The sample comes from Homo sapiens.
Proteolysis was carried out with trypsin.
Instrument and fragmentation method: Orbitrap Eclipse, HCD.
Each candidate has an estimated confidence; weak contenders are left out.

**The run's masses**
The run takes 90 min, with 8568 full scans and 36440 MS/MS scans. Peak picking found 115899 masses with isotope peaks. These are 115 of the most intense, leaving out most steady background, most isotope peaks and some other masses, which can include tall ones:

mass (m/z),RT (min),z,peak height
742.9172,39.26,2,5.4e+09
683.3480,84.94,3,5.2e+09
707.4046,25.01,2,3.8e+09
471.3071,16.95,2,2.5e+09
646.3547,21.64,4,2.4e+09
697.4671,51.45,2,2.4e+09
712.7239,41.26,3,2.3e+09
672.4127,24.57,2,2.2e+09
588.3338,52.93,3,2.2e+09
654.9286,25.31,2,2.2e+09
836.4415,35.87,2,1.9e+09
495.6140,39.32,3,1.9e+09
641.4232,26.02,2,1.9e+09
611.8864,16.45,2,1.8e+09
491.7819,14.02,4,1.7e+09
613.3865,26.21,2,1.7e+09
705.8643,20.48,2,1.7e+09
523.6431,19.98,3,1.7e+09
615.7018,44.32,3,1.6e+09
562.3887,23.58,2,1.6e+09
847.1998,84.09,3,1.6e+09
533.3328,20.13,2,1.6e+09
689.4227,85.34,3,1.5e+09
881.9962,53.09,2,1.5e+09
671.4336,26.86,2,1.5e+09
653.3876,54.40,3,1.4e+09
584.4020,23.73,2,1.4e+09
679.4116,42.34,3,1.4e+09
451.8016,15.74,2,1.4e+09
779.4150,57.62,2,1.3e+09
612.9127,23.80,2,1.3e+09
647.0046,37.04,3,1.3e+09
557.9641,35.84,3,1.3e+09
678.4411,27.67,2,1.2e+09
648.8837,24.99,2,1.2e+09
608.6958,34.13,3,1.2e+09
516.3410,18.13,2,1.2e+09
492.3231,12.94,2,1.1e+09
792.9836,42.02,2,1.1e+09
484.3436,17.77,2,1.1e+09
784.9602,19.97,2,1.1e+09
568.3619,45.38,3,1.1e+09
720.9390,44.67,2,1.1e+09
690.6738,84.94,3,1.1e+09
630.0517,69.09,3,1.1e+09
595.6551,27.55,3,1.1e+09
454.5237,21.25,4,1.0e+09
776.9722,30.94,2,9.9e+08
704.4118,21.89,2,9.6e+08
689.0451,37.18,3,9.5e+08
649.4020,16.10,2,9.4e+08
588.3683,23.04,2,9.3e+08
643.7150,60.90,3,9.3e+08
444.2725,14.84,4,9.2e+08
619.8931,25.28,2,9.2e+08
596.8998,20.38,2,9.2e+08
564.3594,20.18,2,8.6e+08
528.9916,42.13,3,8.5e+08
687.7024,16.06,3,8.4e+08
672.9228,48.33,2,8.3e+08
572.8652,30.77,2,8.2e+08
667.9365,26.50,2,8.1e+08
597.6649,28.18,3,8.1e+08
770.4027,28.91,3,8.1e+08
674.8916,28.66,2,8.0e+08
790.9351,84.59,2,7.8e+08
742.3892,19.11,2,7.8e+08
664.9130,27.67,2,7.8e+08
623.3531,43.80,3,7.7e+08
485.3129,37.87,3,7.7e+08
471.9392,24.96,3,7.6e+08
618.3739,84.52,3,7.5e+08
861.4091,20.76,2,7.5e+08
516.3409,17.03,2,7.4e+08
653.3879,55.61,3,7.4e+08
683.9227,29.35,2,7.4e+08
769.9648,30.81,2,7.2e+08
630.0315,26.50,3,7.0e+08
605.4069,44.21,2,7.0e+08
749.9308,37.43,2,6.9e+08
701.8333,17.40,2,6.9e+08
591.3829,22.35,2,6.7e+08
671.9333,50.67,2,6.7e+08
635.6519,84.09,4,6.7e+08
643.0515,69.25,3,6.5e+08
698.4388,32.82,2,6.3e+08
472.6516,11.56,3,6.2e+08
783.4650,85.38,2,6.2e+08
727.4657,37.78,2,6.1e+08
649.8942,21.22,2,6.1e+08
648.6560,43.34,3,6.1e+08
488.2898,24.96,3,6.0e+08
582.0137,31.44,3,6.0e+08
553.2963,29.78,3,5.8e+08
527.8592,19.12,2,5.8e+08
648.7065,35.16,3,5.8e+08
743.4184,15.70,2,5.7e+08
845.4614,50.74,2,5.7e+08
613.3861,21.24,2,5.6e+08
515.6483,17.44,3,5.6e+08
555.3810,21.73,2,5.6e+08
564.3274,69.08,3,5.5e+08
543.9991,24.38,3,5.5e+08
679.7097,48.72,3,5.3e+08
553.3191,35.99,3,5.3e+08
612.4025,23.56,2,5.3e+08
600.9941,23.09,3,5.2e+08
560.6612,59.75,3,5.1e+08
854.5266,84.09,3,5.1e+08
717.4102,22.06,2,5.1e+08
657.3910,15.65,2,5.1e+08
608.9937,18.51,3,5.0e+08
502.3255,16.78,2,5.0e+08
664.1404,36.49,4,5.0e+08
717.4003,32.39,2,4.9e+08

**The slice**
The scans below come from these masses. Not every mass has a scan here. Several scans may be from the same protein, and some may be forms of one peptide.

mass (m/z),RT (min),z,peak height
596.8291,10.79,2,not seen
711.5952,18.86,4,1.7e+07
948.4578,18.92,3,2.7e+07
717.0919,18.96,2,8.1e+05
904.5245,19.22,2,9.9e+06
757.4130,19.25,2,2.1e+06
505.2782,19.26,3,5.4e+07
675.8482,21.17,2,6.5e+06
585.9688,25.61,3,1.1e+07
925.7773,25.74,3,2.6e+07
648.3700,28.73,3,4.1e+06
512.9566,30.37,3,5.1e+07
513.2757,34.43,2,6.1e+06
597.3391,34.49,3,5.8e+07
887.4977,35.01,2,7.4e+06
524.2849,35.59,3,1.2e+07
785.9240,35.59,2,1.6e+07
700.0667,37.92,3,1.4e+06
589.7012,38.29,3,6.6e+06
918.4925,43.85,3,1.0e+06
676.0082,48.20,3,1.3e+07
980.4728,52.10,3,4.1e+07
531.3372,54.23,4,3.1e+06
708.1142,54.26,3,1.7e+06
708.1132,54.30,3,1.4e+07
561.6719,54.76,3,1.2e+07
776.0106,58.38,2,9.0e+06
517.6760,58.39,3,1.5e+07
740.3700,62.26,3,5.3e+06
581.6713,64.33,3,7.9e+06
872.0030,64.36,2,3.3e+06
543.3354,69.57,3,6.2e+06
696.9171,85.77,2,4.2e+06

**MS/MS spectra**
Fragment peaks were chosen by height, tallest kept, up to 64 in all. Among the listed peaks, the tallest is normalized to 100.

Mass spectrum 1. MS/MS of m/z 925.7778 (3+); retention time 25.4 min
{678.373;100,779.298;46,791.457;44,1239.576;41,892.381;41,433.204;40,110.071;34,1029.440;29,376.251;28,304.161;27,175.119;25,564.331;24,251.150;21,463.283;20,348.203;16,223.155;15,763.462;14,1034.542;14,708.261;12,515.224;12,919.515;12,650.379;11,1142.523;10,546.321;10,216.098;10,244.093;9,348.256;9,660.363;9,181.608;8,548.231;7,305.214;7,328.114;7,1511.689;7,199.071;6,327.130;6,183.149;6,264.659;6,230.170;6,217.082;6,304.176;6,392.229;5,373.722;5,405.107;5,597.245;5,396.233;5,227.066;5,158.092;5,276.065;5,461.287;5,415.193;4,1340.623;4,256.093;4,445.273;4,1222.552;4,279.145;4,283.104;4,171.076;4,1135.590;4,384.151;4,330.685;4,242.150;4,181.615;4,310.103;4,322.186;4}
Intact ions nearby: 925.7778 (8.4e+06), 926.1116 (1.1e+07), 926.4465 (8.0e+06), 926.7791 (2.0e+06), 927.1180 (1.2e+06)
Top hit: [TMTpro]-ASTNIQDTEGNTPLHLAC[Carbamidomethyl]DEER
Probability correct: 99%
Peak assignments: 110.071 immonium H | 158.092 y1-NH3 | 175.119 y1 | 199.071 int(DT-H2O) | 216.098 int(TN) | 217.082 int(DT) | 223.155 int(LH-CO) | 242.150 int(IQ) | 244.093 int(QD) | 251.150 int(LH) | 276.065 int(C[Carbamidomethyl]D) | 304.161 y2 | 305.214 cleaved tag | 322.186 int(HLA) | 348.203 int(PLH) | 348.256 a1 | 376.251 b1 | 405.107 int(C[Carbamidomethyl]DE) | 415.193 y3-H2O | 433.204 y3 | 445.273 b2-H2O | 461.287 int(PLHL) | 463.283 b2 | 515.224 y8++ | 546.321 b3-H2O | 548.231 y4 | 564.331 b3 | 650.379 a4 | 660.363 b4-H2O | 678.373 b4 | 708.261 y5 | 763.462 a5 | 779.298 y6 | 791.457 b5 | 892.381 y7 | 919.515 b6 | 1029.440 y8 | 1034.542 b7 | 1135.590 b8 | 1142.523 y9 | 1222.552 y10-NH3 | 1239.576 y10 | 1340.623 y11 | 1511.689 y13

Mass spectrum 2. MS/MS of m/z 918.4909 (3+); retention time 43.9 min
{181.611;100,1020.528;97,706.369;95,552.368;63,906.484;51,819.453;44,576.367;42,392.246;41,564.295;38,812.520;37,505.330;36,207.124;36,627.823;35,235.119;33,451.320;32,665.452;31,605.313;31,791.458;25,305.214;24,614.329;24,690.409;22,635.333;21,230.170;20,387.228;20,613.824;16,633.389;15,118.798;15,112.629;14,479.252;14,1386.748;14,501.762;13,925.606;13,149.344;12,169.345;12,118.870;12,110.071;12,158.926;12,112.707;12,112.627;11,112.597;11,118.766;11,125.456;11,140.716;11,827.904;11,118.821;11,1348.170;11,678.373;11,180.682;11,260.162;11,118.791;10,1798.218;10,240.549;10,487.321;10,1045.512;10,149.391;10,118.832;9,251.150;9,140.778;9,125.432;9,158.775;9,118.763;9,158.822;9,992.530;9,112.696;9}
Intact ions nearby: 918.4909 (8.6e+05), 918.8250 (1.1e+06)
Top hit: [TMTpro]-SIAGGTDNPHIGDDSSIFITK[TMTpro]
Probability correct: 99%
Peak assignments: 110.071 immonium H | 207.124 int(PH-CO) | 235.119 int(PH) | 251.150 int(HI) | 305.214 cleaved tag | 392.246 b1 | 451.320 y1 | 487.321 b2-H2O | 505.330 b2 | 552.368 y2 | 576.367 b3 | 627.823 b10++ | 633.389 b4 | 665.452 y3 | 690.409 b5 | 791.458 b6 | 812.520 y4 | 827.904 b14++ | 906.484 b7 | 925.606 y5 | 992.530 a8 | 1020.528 b8 | 1386.748 y10

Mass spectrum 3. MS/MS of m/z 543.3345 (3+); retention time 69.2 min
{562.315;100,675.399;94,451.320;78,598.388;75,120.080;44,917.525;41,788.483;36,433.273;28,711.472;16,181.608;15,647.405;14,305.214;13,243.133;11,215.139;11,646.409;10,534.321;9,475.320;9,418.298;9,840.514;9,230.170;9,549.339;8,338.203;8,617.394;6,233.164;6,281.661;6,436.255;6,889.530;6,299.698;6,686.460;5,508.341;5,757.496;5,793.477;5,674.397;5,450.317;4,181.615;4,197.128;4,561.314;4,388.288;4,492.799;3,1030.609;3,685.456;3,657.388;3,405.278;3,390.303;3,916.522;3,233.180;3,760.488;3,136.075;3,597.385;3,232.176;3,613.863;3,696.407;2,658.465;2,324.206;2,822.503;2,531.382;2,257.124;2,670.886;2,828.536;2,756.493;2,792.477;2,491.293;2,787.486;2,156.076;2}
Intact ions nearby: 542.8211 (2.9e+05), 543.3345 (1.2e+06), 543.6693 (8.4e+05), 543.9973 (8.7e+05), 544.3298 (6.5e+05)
Top hit: [TMTpro]-QELLELFK[TMTpro]
Probability correct: 99%
Peak assignments: 120.080 immonium F | 215.139 int(EL-CO) | 243.133 int(EL) | 299.698 y2++ | 305.214 cleaved tag | 405.278 a1 | 433.273 b1 | 451.320 y1 | 534.321 a2 | 562.315 b2 | 598.388 y2 | 647.405 a3 | 657.388 b3-H2O | 675.399 b3 | 711.472 y3 | 760.488 a4 | 788.483 b4 | 822.503 y4-H2O | 840.514 y4 | 889.530 a5 | 917.525 b5 | 1030.609 b6

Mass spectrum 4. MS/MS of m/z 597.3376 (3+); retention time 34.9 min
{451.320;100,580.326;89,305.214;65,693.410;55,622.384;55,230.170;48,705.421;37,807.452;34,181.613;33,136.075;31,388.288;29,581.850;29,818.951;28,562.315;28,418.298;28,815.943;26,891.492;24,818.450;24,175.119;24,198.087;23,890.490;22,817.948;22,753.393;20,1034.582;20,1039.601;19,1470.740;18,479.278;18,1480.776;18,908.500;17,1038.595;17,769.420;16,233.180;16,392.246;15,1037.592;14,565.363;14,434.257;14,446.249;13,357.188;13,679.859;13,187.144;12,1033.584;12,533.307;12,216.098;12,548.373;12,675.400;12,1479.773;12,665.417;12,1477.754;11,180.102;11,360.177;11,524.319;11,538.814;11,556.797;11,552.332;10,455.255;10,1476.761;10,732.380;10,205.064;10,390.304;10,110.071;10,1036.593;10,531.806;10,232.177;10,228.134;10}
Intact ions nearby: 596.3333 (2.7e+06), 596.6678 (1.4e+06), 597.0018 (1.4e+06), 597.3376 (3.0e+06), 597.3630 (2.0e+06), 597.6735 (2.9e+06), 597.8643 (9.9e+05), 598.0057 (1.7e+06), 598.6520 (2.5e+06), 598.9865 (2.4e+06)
Top hit: [TMTpro]-SSTINTIM[Oxidation]GNK[TMTpro]
Probability correct: 99%
Peak assignments: 305.214 cleaved tag | 392.246 b1 | 451.320 y1 | 479.278 b2 | 552.332 a3 | 562.315 b3-H2O | 565.363 y2 | 580.326 b3 | 622.384 y3 | 665.417 a4 | 675.400 b4-H2O | 693.410 b4 | 705.421 y4-CH4SO | 769.420 y4 | 807.452 b5 | 890.490 b6-H2O | 891.492 b6-H2O isotope | 908.500 b6

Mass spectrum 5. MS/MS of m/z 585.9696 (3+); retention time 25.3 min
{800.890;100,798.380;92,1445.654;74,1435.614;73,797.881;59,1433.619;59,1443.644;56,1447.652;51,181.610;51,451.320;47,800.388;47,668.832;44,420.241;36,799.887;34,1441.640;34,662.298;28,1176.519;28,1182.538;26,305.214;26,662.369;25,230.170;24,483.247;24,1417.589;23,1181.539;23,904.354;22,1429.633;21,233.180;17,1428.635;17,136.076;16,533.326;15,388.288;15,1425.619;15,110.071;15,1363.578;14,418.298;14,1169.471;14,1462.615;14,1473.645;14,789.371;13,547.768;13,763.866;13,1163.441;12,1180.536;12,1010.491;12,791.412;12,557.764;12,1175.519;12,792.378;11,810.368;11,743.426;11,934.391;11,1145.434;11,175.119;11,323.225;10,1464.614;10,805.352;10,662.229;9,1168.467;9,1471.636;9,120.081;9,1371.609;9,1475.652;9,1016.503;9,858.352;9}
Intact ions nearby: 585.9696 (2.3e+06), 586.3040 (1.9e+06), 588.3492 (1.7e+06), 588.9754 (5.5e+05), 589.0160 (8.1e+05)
Top hit: [TMTpro]-DLEEAEEYK[TMTpro] with a sodium ion in place of a proton (+21.982 Da); the site is not settled
Probability correct: 40%
Peak assignments: 136.076 immonium Y | 305.214 cleaved tag | 420.241 b1 | 451.320 y1 | 483.247 y5++ | 533.326 b2 | 547.768 y6++ | 662.369 b3 | 668.832 y8++ | 791.412 b4

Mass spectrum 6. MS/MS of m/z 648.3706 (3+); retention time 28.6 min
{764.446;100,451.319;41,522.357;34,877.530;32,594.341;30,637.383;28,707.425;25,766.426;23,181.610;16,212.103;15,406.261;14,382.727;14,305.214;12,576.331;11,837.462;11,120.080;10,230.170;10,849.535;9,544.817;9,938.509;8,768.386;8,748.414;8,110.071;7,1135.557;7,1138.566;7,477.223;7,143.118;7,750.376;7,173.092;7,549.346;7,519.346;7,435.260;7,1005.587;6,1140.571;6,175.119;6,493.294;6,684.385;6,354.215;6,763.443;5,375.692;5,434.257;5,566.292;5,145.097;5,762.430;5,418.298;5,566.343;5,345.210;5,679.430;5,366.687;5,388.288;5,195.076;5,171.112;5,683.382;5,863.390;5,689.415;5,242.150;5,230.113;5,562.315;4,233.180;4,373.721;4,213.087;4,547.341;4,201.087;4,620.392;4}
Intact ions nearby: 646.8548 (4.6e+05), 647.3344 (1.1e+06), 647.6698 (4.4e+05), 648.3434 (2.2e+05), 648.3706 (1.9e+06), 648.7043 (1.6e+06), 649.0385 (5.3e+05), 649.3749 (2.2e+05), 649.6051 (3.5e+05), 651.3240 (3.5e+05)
Top hit: [TMTpro]-TSTLGLQTAEDAK[TMTpro]
Probability correct: 99%
Peak assignments: 143.118 int(LG-CO) | 145.097 int(TA-CO) | 171.112 int(LG) | 173.092 int(TA) | 201.087 int(AE) | 212.103 int(QT-H2O) | 230.113 int(QT) | 242.150 int(LQ) | 305.214 cleaved tag | 406.261 b1 | 451.319 y1 | 493.294 b2 | 522.357 y2 | 566.343 a3 | 576.331 b3-H2O | 594.341 b3 | 637.383 y3 | 679.430 a4 | 689.415 b4-H2O | 707.425 b4 | 748.414 y4-H2O | 764.446 b5 | 766.426 y4 | 837.462 y5 | 849.535 a6 | 877.530 b6 | 938.509 y6 | 1005.587 b7

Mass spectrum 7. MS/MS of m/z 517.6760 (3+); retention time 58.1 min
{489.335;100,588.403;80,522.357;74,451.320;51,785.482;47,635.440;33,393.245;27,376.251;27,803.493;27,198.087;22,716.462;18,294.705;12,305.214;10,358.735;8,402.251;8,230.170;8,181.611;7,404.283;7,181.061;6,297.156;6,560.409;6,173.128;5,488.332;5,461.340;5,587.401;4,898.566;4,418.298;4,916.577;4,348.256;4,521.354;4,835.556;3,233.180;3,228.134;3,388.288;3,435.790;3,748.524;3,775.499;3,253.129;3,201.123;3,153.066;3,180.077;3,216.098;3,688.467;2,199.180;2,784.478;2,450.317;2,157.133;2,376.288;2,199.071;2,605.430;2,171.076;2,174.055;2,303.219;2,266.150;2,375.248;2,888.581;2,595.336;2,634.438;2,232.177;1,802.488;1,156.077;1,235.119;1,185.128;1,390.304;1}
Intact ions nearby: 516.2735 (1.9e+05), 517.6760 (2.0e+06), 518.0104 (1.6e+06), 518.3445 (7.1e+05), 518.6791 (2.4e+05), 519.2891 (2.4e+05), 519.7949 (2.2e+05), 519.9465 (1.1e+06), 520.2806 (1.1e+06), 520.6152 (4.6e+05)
Top hit: [TMTpro]-ALVQSLLAK[TMTpro]
Probability correct: 99%
Peak assignments: 157.133 int(LA-CO) | 173.128 int(SL-CO) | 185.128 int(LA) | 198.087 int(QS-H2O) | 201.123 int(SL) | 216.098 int(QS) | 228.134 int(VQ) | 305.214 cleaved tag | 348.256 a1 | 376.251 b1 | 451.320 y1 | 461.340 a2 | 489.335 b2 | 522.357 y2 | 560.409 a3 | 588.403 b3 | 635.440 y3 | 688.467 a4 | 716.462 b4 | 748.524 y4 | 775.499 a5 | 785.482 b5-H2O | 803.493 b5 | 835.556 y5 | 888.581 a6 | 898.566 b6-H2O | 916.577 b6

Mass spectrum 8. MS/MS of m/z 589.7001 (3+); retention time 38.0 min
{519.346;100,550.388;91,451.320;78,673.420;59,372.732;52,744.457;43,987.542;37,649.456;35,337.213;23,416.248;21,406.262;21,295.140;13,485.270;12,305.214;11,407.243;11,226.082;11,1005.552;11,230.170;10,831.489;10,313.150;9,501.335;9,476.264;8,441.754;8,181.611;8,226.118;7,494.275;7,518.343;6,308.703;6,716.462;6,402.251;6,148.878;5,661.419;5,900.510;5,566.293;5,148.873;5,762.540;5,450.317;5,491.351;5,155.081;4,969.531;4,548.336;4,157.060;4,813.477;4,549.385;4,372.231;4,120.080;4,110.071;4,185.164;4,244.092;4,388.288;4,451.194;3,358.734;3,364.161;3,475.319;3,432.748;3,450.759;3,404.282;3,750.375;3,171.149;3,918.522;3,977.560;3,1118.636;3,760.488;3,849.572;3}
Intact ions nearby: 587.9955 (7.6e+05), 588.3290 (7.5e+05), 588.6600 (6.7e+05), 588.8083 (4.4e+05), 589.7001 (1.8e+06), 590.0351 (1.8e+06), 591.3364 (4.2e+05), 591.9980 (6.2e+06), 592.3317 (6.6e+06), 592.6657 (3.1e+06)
Top hit: [TMTpro]-TLPGASSSLVVK[TMTpro]
Probability correct: 99%
Peak assignments: 155.081 int(PG) | 226.118 int(PGA) | 305.214 cleaved tag | 313.150 int(PGAS) | 406.262 b1 | 451.320 y1 | 491.351 a2 | 501.335 b2-H2O | 519.346 b2 | 550.388 y2 | 649.456 y3 | 673.420 b4 | 716.462 a5 | 744.457 b5 | 762.540 y4 | 813.477 b6-H2O | 831.489 b6 | 849.572 y5 | 900.510 b7-H2O | 918.522 b7 | 977.560 a8 | 987.542 b8-H2O | 1005.552 b8 | 1118.636 b9

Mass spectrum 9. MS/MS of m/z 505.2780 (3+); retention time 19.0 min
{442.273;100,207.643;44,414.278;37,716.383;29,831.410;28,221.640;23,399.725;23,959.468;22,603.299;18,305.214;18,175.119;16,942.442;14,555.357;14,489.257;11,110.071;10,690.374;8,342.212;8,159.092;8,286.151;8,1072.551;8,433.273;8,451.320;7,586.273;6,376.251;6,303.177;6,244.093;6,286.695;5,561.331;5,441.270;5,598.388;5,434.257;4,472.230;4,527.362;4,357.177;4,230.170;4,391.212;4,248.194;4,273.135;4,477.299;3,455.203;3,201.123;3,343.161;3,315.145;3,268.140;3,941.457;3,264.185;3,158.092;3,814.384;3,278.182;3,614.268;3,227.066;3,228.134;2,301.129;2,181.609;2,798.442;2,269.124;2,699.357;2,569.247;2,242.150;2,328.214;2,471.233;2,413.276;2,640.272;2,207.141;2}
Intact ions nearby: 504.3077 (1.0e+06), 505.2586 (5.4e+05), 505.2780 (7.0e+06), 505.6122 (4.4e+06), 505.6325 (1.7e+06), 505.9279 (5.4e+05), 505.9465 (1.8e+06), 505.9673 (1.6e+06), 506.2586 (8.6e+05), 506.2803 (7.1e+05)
Top hit: [TMTpro]-HIQDLNWQR
Probability correct: 99%
Peak assignments: 110.071 immonium H | 158.092 y1-NH3 | 159.092 immonium W | 175.119 y1 | 221.640 b1++ | 228.134 int(LN) | 242.150 int(IQ) | 244.093 int(QD) | 273.135 int(NW-CO) | 278.182 b2++ | 286.151 y2-NH3 | 301.129 int(NW) | 303.177 y2 | 305.214 cleaved tag | 315.145 int(WQ) | 342.212 b3++ | 343.161 int(DLN) | 357.177 int(IQD) | 391.212 b4-NH3++ | 399.725 b4++ | 414.278 a1 | 442.273 b1 | 471.233 y7-H2O++ | 472.230 y3-NH3 | 489.257 y3 | 527.362 a2 | 555.357 b2 | 586.273 y4-NH3 | 603.299 y4 | 699.357 y5-NH3 | 716.383 y5 | 798.442 b4 | 814.384 y6-NH3 | 831.410 y6 | 941.457 y7-H2O | 942.442 y7-NH3 | 959.468 y7 | 1072.551 y8

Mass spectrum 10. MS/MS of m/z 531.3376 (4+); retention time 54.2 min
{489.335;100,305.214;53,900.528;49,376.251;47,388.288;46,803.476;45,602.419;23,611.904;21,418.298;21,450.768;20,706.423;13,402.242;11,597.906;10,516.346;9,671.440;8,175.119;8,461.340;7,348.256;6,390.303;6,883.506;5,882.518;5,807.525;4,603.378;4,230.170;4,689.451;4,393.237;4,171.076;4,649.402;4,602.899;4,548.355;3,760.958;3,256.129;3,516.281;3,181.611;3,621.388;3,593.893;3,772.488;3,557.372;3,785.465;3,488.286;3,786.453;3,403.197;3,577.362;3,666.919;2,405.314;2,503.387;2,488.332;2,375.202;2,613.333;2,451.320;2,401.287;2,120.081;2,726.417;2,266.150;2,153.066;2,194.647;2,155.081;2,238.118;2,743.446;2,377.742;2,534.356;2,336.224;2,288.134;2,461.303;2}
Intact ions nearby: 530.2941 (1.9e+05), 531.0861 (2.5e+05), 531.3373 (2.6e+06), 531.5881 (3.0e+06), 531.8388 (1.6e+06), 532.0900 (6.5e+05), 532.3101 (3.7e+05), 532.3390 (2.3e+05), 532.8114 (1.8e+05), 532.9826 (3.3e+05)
Top hit: [TMTpro]-AILSTK[TMTpro]PPGTFLLR
Probability correct: 99%
Peak assignments: 120.081 immonium F | 155.081 int(PG) | 175.119 y1 | 238.118 int(PGT-H2O) | 256.129 int(PGT) | 305.214 cleaved tag | 348.256 a1 | 376.251 b1 | 393.237 y7-H2O++ | 401.287 y3 | 402.242 y7++ | 403.197 int(PGTF) | 450.768 y8++ | 461.340 a2 | 489.335 b2 | 516.281 int(PGTFL) | 516.346 int(TK[TMTpro]-H2O) | 534.356 int(TK[TMTpro]) | 548.355 y4 | 602.419 b3 | 602.899 b6-H2O++ | 603.378 int(STK[TMTpro]-H2O) | 611.904 b6++ | 613.333 int(PPGTFL) | 621.388 int(STK[TMTpro]) | 649.402 y5 | 666.919 y9++ | 671.440 b4-H2O | 689.451 b4 | 706.423 y6 | 760.958 y11++ | 772.488 b5-H2O | 785.465 y7-H2O | 786.453 y7-NH3 | 803.476 y7 | 882.518 y8-H2O | 883.506 y8-NH3 | 900.528 y8

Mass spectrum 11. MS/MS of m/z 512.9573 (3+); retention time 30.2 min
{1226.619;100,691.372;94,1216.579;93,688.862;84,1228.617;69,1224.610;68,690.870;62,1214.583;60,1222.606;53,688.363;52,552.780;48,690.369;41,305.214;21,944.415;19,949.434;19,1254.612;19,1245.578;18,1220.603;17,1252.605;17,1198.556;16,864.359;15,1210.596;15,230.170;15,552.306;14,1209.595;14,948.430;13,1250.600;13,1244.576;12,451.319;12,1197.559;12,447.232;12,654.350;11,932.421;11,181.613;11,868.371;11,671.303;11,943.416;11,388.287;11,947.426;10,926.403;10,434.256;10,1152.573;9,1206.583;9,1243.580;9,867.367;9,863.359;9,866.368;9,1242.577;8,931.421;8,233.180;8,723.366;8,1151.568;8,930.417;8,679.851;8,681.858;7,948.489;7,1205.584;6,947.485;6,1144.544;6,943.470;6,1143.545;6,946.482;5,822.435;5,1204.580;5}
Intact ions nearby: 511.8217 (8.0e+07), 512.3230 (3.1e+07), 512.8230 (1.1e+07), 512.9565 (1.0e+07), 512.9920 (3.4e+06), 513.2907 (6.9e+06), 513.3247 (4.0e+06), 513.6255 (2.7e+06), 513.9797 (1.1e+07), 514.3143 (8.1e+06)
Top hit: none found

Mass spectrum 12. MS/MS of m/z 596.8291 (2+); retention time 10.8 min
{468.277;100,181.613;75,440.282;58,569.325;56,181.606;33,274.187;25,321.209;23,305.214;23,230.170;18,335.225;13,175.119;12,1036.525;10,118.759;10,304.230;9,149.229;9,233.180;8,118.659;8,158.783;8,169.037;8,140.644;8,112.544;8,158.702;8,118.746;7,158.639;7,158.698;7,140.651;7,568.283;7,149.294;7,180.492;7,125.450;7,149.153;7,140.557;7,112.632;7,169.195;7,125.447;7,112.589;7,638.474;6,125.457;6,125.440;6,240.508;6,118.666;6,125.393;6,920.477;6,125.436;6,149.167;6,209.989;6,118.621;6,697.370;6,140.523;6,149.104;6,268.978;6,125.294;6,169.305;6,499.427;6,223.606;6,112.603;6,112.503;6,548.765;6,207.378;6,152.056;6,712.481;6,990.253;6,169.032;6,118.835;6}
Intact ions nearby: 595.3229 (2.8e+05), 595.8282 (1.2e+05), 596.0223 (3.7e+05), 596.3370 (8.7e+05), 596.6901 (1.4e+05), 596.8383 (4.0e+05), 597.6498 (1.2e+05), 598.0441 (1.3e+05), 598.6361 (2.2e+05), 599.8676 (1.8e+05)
Top hit: unidentified

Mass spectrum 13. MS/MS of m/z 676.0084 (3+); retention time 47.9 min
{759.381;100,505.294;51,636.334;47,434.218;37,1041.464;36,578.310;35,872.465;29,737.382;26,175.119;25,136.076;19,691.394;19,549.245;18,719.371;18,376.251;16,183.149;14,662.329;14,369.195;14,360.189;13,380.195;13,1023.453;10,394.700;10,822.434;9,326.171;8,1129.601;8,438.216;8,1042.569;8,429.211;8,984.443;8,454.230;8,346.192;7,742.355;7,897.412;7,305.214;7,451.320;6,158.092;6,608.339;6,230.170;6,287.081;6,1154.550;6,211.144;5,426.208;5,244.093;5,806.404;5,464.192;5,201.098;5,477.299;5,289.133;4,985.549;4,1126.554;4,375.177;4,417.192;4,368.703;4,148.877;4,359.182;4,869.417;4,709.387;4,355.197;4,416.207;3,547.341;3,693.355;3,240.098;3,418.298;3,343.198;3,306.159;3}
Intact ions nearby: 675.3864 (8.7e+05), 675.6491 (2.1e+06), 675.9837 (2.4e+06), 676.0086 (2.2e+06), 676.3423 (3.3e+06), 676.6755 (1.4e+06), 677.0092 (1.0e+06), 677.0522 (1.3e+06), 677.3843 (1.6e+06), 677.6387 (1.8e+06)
Top hit: [TMTpro]-AEMTC[Carbamidomethyl]SGILPIDQMR
Probability correct: 99%
Peak assignments: 158.092 y1-NH3 | 175.119 y1 | 183.149 int(LP-CO) | 211.144 int(LP) | 244.093 int(DQ) | 289.133 y2-NH3 | 305.214 cleaved tag | 306.159 y2 | 326.171 int(PID) | 376.251 b1 | 380.195 y6++ | 416.207 y3-H2O | 417.192 y3-NH3 | 434.218 y3 | 454.230 int(PIDQ) | 477.299 a2 | 505.294 b2 | 549.245 y4 | 608.339 a3 | 636.334 b3 | 662.329 y5 | 709.387 a4 | 719.371 b4-H2O | 737.382 b4 | 742.355 y6-NH3 | 759.381 y6 | 869.417 a5 | 872.465 y7 | 897.412 b5 | 984.443 b6 | 985.549 y8 | 1023.453 b7-H2O | 1041.464 b7 | 1042.569 y9 | 1126.554 a8 | 1129.601 y10 | 1154.550 b8

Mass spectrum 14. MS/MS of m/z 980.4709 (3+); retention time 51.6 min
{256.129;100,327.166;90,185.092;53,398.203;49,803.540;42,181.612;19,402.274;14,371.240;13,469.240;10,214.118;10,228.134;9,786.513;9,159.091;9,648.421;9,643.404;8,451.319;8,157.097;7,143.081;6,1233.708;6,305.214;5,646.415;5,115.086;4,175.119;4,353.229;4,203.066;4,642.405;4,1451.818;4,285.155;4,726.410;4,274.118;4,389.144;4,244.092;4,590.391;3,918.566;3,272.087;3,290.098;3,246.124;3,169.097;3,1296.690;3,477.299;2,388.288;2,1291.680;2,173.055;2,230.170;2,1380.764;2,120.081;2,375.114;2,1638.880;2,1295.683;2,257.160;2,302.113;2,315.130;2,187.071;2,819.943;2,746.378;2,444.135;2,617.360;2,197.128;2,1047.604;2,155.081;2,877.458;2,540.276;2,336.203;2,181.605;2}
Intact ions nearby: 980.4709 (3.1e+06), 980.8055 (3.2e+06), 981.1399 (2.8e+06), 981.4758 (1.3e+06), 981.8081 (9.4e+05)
Top hit: [Acetyl]-AAAAAAAGDSDSWDADAFSVEDPVRK[TMTpro]
Probability correct: 99%
Peak assignments: 115.086 int(AA-CO) | 120.081 immonium F | 143.081 int(AA) | 157.097 a2 | 159.091 immonium W | 173.055 int(GD) | 185.092 b2 | 187.071 int(DA) | 197.128 int(PV) | 203.066 int(DS) | 214.118 int(AAA) | 228.134 a3 | 244.092 int(AGD) | 246.124 int(SW-CO) | 256.129 b3 | 272.087 int(SDS-H2O) | 274.118 int(SW) | 285.155 int(AAAA) | 290.098 int(SDS) | 302.113 int(WD) | 305.214 cleaved tag | 315.130 int(AAGD) | 327.166 b4 | 353.229 int(PVR) | 375.114 int(GDSD) | 389.144 int(DSW) | 398.203 b5 | 402.274 y4++ | 451.319 y1 | 469.240 b6 | 540.276 b7 | 590.391 y2-NH3 | 617.360 y8++ | 726.410 y10++ | 786.513 y4-NH3 | 803.540 y4 | 918.566 y5 | 1047.604 y6 | 1233.708 y8 | 1451.818 y10

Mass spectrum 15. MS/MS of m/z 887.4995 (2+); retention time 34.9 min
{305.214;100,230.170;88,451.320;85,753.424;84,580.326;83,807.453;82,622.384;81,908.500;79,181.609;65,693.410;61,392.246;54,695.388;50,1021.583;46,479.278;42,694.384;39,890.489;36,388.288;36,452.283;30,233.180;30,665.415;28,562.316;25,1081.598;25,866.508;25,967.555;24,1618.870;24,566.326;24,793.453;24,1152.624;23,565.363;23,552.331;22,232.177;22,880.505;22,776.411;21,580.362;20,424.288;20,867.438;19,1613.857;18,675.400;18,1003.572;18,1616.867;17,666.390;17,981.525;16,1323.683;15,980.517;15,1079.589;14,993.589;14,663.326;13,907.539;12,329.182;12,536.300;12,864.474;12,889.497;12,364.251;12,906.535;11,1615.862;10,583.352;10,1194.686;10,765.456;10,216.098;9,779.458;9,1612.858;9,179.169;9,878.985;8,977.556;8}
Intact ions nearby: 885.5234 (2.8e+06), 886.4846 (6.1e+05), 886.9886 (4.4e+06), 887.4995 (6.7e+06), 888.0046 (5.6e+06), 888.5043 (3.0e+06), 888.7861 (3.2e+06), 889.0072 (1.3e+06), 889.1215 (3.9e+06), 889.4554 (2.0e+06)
Against scan 4, this peptide measures about 16.01 Da lighter. The peaks in common include scan 4's b2, b3, b4, b5, b6, y1, y2 and y3. Moved by the same mass: that scan's y4 to 753.424.
Top hit: [TMTpro]-SSTINTIMGNK[TMTpro]
Probability correct: 90%
Peak assignments: 216.098 int(NT) | 305.214 cleaved tag | 329.182 int(TIN) | 364.251 a1 | 392.246 b1 | 451.320 y1 | 479.278 b2 | 552.331 a3 | 562.316 b3-H2O | 565.363 y2 | 580.326 b3 | 622.384 y3 | 665.415 a4 | 675.400 b4-H2O | 693.410 b4 | 753.424 y4 | 779.458 a5 | 807.453 b5 | 866.508 y5 | 878.985 p-NH3++ | 880.505 a6 | 890.489 b6-H2O | 908.500 b6 | 967.555 y6 | 993.589 a7 | 1003.572 b7-H2O | 1021.583 b7 | 1081.598 y7 | 1152.624 b8 | 1194.686 y8 | 1323.683 b10
Probable second peptide in the scan: [TMTpro]-FNQVLGDDEK[TMTpro] (2+, m/z 886.99): 566.326 b2 | 580.362 y2 | 694.384 b3 | 695.388 y3 | 793.453 b4 | 867.438 y5 | 906.535 b5 | 980.517 y6 | 1079.589 y7

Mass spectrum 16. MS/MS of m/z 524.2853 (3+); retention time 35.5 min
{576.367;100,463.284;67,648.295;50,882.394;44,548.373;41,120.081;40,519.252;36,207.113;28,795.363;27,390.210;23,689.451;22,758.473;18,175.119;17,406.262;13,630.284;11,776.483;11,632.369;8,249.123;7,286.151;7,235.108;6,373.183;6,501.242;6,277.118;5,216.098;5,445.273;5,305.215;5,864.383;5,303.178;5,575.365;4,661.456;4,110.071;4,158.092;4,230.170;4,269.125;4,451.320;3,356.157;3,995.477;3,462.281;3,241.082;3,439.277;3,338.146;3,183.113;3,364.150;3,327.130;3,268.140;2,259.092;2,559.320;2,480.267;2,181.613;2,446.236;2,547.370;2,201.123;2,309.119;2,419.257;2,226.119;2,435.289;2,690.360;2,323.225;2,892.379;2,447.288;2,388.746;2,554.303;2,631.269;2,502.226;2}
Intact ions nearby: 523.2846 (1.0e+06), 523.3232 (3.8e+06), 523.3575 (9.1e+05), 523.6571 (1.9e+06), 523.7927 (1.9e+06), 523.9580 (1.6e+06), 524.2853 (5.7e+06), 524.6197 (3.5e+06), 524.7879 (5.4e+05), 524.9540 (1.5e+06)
Top hit: [TMTpro]-TGLLSFEESQR
Probability correct: 99%
Peak assignments: 120.081 immonium F | 158.092 y1-NH3 | 175.119 y1 | 183.113 int(LS-H2O) | 201.123 int(LS) | 207.113 int(SF-CO) | 216.098 int(SQ) | 235.108 int(SF) | 241.082 int(EE-H2O) | 249.123 int(FE-CO) | 259.092 int(EE) | 277.118 int(FE) | 286.151 y2-NH3 | 303.178 y2 | 305.215 cleaved tag | 364.150 int(SFE) | 373.183 y3-NH3 | 390.210 y3 | 406.262 b1 | 435.289 a2 | 445.273 b2-H2O | 463.284 b2 | 501.242 y4-H2O | 502.226 y4-NH3 | 519.252 y4 | 548.373 a3 | 576.367 b3 | 630.284 y5-H2O | 631.269 y5-NH3 | 648.295 y5 | 661.456 a4 | 689.451 b4 | 758.473 b5-H2O | 776.483 b5 | 795.363 y6 | 864.383 y7-H2O | 882.394 y7 | 995.477 y8

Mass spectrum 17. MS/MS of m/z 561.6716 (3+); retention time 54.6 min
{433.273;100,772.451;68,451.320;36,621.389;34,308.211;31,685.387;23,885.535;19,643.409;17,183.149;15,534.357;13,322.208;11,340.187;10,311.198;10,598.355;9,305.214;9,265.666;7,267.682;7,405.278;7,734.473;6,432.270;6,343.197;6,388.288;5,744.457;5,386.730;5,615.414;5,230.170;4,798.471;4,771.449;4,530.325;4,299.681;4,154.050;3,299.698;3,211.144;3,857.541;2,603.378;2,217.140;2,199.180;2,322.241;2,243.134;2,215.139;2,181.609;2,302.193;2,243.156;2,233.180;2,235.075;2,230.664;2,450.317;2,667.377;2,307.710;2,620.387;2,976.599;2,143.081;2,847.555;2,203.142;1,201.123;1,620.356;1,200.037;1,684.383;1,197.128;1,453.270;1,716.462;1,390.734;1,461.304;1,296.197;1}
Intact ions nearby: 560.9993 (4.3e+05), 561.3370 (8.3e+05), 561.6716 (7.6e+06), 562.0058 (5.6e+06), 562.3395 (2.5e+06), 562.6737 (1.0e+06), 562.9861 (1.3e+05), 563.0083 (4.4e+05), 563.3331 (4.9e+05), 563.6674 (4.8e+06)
Top hit: [TMTpro]-QPIELLSM[Oxidation]K[TMTpro]
Probability correct: 99%
Peak assignments: 183.149 int(PI-CO) | 201.123 int(LS) | 211.144 int(PI) | 215.139 int(IE-CO) | 235.075 int(SM[Oxidation]) | 243.134 int(IE) | 267.682 y2-CH4SO++ | 299.681 y2++ | 305.214 cleaved tag | 311.198 y3-CH4SO++ | 340.187 int(PIE) | 343.197 y3++ | 390.734 y4-H2O++ | 405.278 a1 | 433.273 b1 | 451.320 y1 | 453.270 int(PIEL) | 530.325 b2 | 534.357 y2-CH4SO | 598.355 y2 | 615.414 a3 | 621.389 y3-CH4SO | 643.409 b3 | 667.377 y3-H2O | 685.387 y3 | 734.473 y4-CH4SO | 744.457 a4 | 772.451 b4 | 798.471 y4 | 847.555 y5-CH4SO | 857.541 a5 | 885.535 b5 | 976.599 y6-CH4SO

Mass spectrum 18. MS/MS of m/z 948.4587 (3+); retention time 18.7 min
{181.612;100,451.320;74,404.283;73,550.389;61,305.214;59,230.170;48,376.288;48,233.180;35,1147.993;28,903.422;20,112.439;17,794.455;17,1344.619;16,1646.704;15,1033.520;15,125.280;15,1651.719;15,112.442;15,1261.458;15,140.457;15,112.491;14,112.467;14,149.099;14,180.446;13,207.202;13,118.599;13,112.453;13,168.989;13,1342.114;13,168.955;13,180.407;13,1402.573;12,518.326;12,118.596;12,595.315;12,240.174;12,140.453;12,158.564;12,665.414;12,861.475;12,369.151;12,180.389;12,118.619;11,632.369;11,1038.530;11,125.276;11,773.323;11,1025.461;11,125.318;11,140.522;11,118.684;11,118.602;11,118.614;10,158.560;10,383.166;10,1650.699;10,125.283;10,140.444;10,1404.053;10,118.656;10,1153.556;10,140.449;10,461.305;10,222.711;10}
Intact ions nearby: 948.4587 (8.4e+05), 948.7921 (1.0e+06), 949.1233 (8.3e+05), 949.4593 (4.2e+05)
Top hit: [TMTpro]-VGGGGTAGGDRWEGEDEDEDVK[TMTpro]
Probability correct: 99%
Peak assignments: 305.214 cleaved tag | 376.288 a1 | 404.283 b1 | 451.320 y1 | 461.305 b2 | 518.326 b3 | 550.389 y2 | 595.315 b11++ | 632.369 b5 | 665.414 y3 | 794.455 y4 | 861.475 b8 | 903.422 b16++ | 1025.461 b18++ | 1033.520 b10 | 1038.530 y6 | 1153.556 y7

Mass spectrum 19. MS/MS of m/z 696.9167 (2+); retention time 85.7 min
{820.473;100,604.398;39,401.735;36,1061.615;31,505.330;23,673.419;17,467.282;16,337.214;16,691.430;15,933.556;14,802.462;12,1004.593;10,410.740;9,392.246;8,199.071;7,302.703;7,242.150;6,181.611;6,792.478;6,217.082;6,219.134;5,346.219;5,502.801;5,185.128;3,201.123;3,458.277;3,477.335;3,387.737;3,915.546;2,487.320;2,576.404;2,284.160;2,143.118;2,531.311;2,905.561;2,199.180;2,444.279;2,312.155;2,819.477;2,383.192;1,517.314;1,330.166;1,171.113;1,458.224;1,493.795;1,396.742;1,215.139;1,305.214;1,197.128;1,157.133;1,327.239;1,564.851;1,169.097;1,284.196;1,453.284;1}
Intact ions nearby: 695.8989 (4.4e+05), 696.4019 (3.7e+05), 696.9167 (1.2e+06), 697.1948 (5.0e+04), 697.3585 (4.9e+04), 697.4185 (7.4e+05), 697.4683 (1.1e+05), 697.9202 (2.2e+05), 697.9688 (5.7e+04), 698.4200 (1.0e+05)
Top hit: [TMTpro]-SIVSELAGLLS
Probability correct: 99%
Peak assignments: 143.118 int(GL-CO) | 157.133 int(LA-CO) | 171.113 int(GL) | 185.128 int(LA) | 199.071 int(SE-H2O) | 201.123 y2-H2O | 217.082 int(SE) | 219.134 y2 | 242.150 int(LAG) | 284.196 int(GLL) | 305.214 cleaved tag | 312.155 int(SEL-H2O) | 330.166 int(SEL) | 392.246 b1 | 477.335 a2 | 487.320 b2-H2O | 505.330 b2 | 576.404 a3 | 604.398 b3 | 673.419 b4-H2O | 691.430 b4 | 792.478 a5 | 802.462 b5-H2O | 820.473 b5 | 905.561 a6 | 915.546 b6-H2O | 933.556 b6 | 1004.593 b7 | 1061.615 b8

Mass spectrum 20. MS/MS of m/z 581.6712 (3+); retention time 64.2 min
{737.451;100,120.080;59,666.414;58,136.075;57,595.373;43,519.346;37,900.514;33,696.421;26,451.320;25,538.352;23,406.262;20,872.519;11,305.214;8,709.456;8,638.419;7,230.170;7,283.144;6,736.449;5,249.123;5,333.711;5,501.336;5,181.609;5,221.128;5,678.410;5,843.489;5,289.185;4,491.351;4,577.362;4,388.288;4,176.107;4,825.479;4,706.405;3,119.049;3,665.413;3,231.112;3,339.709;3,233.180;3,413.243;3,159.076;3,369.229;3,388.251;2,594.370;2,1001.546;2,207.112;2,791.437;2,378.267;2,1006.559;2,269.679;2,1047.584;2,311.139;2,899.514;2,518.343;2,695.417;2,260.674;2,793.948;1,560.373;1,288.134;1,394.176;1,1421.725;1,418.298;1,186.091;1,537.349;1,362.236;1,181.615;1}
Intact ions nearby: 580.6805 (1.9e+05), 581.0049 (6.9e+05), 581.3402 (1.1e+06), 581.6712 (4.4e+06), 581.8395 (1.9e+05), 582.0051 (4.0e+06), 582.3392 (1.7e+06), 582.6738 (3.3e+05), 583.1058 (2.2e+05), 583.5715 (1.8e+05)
Top hit: [TMTpro]-TIFAYFTGSK[TMTpro]
Probability correct: 99%
Peak assignments: 120.080 immonium F | 136.075 immonium Y | 159.076 int(TG) | 221.128 int(FT-CO) | 231.112 int(FT-H2O) | 249.123 int(FT) | 260.674 y2-H2O++ | 269.679 y2++ | 283.144 int(YF-CO) | 289.185 y3-H2O++ | 305.214 cleaved tag | 311.139 int(YF) | 339.709 y4-H2O++ | 378.267 a1 | 406.262 b1 | 413.243 y5-H2O++ | 451.320 y1 | 491.351 a2 | 501.336 b2-H2O | 519.346 b2 | 538.352 y2 | 577.362 y3-H2O | 595.373 y3 | 638.419 a3 | 666.414 b3 | 678.410 y4-H2O | 696.421 y4 | 709.456 a4 | 737.451 b4 | 825.479 y5-H2O | 843.489 y5 | 872.519 a5 | 900.514 b5 | 1006.559 y6 | 1047.584 b6

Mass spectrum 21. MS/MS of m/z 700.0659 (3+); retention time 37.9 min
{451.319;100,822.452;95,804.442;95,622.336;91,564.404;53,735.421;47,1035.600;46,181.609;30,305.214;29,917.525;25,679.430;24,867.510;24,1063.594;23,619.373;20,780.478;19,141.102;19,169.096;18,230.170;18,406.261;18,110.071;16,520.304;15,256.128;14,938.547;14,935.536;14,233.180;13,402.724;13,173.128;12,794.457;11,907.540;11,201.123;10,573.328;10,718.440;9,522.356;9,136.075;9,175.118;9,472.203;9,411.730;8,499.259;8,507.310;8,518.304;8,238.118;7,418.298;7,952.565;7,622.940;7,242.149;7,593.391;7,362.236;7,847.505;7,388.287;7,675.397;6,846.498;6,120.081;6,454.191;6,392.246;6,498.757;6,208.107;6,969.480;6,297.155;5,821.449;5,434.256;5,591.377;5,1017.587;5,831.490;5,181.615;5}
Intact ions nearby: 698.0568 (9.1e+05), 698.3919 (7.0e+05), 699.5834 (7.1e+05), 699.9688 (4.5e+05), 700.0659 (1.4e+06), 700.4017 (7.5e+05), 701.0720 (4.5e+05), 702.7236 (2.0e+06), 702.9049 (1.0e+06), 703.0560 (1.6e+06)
Top hit: [TMTpro]-TTDLSIQPASTDLK[TMTpro]
Probability correct: 99%
Peak assignments: 141.102 int(PA-CO) | 169.096 int(PA) | 173.128 int(LS-CO) | 201.123 int(LS) | 238.118 int(PAS-H2O) | 242.149 int(IQ) | 256.128 int(PAS) | 297.155 int(QPA) | 305.214 cleaved tag | 406.261 b1 | 434.256 y5++ | 451.319 y1 | 472.203 int(PASTD) | 507.310 b2 | 518.304 y7++ | 564.404 y2 | 573.328 y8-H2O++ | 622.336 b3 | 679.430 y3 | 735.421 b4 | 780.478 y4 | 794.457 a5 | 804.442 b5-H2O | 822.452 b5 | 867.510 y5 | 907.540 a6 | 917.525 b6-H2O | 935.536 b6 | 938.547 y6 | 1017.587 y7-H2O | 1035.600 y7 | 1063.594 b7

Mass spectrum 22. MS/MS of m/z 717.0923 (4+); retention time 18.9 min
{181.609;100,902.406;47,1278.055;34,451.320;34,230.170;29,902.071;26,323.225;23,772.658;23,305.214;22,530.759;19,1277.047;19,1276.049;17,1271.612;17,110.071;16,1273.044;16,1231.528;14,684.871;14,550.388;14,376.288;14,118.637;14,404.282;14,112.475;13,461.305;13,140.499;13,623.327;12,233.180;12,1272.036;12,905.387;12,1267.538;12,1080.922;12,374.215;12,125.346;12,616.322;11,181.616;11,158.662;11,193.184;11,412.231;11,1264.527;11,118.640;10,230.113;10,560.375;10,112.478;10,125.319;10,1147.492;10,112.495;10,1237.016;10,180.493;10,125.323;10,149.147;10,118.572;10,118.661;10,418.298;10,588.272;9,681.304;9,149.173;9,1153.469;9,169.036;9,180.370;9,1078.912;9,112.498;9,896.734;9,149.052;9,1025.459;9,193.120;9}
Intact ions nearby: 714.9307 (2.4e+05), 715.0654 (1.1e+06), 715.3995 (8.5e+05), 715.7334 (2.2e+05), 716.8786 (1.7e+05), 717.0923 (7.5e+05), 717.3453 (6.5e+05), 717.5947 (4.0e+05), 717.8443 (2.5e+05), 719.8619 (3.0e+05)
Top hit: [TMTpro]-VGGGGTAGGDRWEGEDEDEDVK[TMTpro] with a sodium ion in place of a proton (+21.982 Da); the site is not settled
Probability correct: 40%
Peak assignments: 305.214 cleaved tag | 376.288 a1 | 404.282 b1 | 451.320 y1 | 461.305 b2 | 530.759 y6++ | 550.388 y2 | 588.272 y7++ | 681.304 y9++ | 1025.459 b18++ | 1231.528 y21++

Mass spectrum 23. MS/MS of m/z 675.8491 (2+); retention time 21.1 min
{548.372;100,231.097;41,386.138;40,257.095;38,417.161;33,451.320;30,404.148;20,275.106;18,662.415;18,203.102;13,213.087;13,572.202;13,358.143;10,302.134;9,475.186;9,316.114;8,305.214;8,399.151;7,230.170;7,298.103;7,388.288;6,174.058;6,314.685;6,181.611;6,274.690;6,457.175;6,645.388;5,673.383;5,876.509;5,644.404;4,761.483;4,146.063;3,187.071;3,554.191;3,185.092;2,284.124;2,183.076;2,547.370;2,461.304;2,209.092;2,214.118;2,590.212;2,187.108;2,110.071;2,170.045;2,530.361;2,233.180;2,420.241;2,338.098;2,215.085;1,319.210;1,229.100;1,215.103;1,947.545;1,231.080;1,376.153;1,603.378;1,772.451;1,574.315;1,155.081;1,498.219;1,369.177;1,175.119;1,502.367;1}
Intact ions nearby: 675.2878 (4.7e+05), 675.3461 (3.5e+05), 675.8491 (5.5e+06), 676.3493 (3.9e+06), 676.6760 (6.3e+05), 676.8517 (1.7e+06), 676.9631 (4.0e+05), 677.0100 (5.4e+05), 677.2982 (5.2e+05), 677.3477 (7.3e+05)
Top hit: [Acetyl]-MTEADVNPK[TMTpro]
Probability correct: 99%
Peak assignments: 146.063 a1 | 174.058 b1 | 187.071 int(AD) | 187.108 int(DV-CO) | 203.102 int(TE-CO) | 213.087 int(TE-H2O) | 214.118 int(VN) | 215.103 int(DV) | 231.097 int(TE) | 257.095 b2-H2O | 275.106 b2 | 284.124 int(TEA-H2O) | 298.103 int(EAD-H2O) | 302.134 int(TEA) | 305.214 cleaved tag | 316.114 int(EAD) | 376.153 a3 | 386.138 b3-H2O | 404.148 b3 | 417.161 int(TEAD) | 451.320 y1 | 457.175 b4-H2O | 475.186 b4 | 530.361 y2-H2O | 548.372 y2 | 572.202 b5-H2O | 590.212 b5 | 644.404 y3-H2O | 645.388 y3-NH3 | 662.415 y3 | 761.483 y4 | 876.509 y5 | 947.545 y6

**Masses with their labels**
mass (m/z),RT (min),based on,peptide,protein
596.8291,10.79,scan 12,unlabelled,-
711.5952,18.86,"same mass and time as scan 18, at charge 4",[TMTpro]-VGGGGTAGGDRWEGEDEDEDVK[TMTpro],EIF3J
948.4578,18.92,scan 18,[TMTpro]-VGGGGTAGGDRWEGEDEDEDVK[TMTpro],EIF3J
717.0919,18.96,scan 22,"[TMTpro]-VGGGGTAGGDRWEGEDEDEDVK[TMTpro] plus a sodium ion in place of a proton (+21.982 Da), site not determined (only a guess)","EIF3J, if the peptide is right"
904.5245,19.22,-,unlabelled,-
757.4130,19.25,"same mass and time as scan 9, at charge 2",[TMTpro]-HIQDLNWQR,BCAS2
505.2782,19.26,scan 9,[TMTpro]-HIQDLNWQR,BCAS2
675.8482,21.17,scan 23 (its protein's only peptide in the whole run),[Acetyl]-MTEADVNPK[TMTpro],SNU13 (rests on one peptide)
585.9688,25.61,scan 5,[TMTpro]-DLEEAEEYK[TMTpro] with a sodium ion in place of a proton (+21.982 Da); the site is not settled (only a guess),"TBCA, if the peptide is right"
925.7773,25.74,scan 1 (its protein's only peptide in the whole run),[TMTpro]-ASTNIQDTEGNTPLHLAC[Carbamidomethyl]DEER,PSMD10 (rests on one peptide)
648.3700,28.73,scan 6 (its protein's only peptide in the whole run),[TMTpro]-TSTLGLQTAEDAK[TMTpro],CEP97 (rests on one peptide)
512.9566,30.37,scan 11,unlabelled,-
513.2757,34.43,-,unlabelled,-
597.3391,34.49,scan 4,[TMTpro]-SSTINTIM[Oxidation]GNK[TMTpro],LSG1
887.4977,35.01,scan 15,[TMTpro]-SSTINTIMGNK[TMTpro],LSG1
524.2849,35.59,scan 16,[TMTpro]-TGLLSFEESQR,LSG1
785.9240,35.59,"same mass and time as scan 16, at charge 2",[TMTpro]-TGLLSFEESQR,LSG1
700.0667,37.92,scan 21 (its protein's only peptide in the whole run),[TMTpro]-TTDLSIQPASTDLK[TMTpro],AHNAK2 (rests on one peptide)
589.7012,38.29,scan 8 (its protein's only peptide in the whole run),[TMTpro]-TLPGASSSLVVK[TMTpro],CELF3 (rests on one peptide)
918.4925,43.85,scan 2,[TMTpro]-SIAGGTDNPHIGDDSSIFITK[TMTpro],DLG1
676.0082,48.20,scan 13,[TMTpro]-AEMTC[Carbamidomethyl]SGILPIDQMR,LSG1
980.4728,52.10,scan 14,[Acetyl]-AAAAAAAGDSDSWDADAFSVEDPVRK[TMTpro],EIF3J
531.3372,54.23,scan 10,[TMTpro]-AILSTK[TMTpro]PPGTFLLR,STAT3
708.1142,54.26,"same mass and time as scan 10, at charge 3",[TMTpro]-AILSTK[TMTpro]PPGTFLLR,STAT3
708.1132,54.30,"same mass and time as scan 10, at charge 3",[TMTpro]-AILSTK[TMTpro]PPGTFLLR,STAT3
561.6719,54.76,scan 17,[TMTpro]-QPIELLSM[Oxidation]K[TMTpro],BCAS2
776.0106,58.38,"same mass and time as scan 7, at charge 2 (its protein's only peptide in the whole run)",[TMTpro]-ALVQSLLAK[TMTpro],ADPRS (rests on one peptide)
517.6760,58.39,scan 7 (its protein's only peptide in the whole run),[TMTpro]-ALVQSLLAK[TMTpro],ADPRS (rests on one peptide)
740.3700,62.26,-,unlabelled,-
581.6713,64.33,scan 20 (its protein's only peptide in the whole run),[TMTpro]-TIFAYFTGSK[TMTpro],TXNDC17 (rests on one peptide)
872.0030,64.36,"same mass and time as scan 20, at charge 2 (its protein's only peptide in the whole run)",[TMTpro]-TIFAYFTGSK[TMTpro],TXNDC17 (rests on one peptide)
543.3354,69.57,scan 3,[TMTpro]-QELLELFK[TMTpro],LSG1
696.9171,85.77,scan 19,[TMTpro]-SIVSELAGLLS,STAT3

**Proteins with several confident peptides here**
- Scans 3, 4, 13, 15 and 16: 4 peptides of Large subunit GTPase 1 homolog (LSG1, Q9H089). These scans cover residues 89-99, 367-374, 400-410 and 451-465 of its 658 residues.
- Scans 9 and 17: 2 peptides of Pre-mRNA-splicing factor SPF27 (BCAS2, O75934). These scans cover residues 77-85 and 159-167 of its 225 residues.
- Scans 10 and 19: 2 peptides of Signal transducer and activator of transcription 3 (STAT3, P40763). These scans cover residues 216-226 and 596-609 of its 770 residues.
- Scans 14 and 18: 2 peptides of Eukaryotic translation initiation factor 3 subunit J (EIF3J, O75822). These scans cover residues 2-49 of its 258 residues. Scan 22 may belong here too.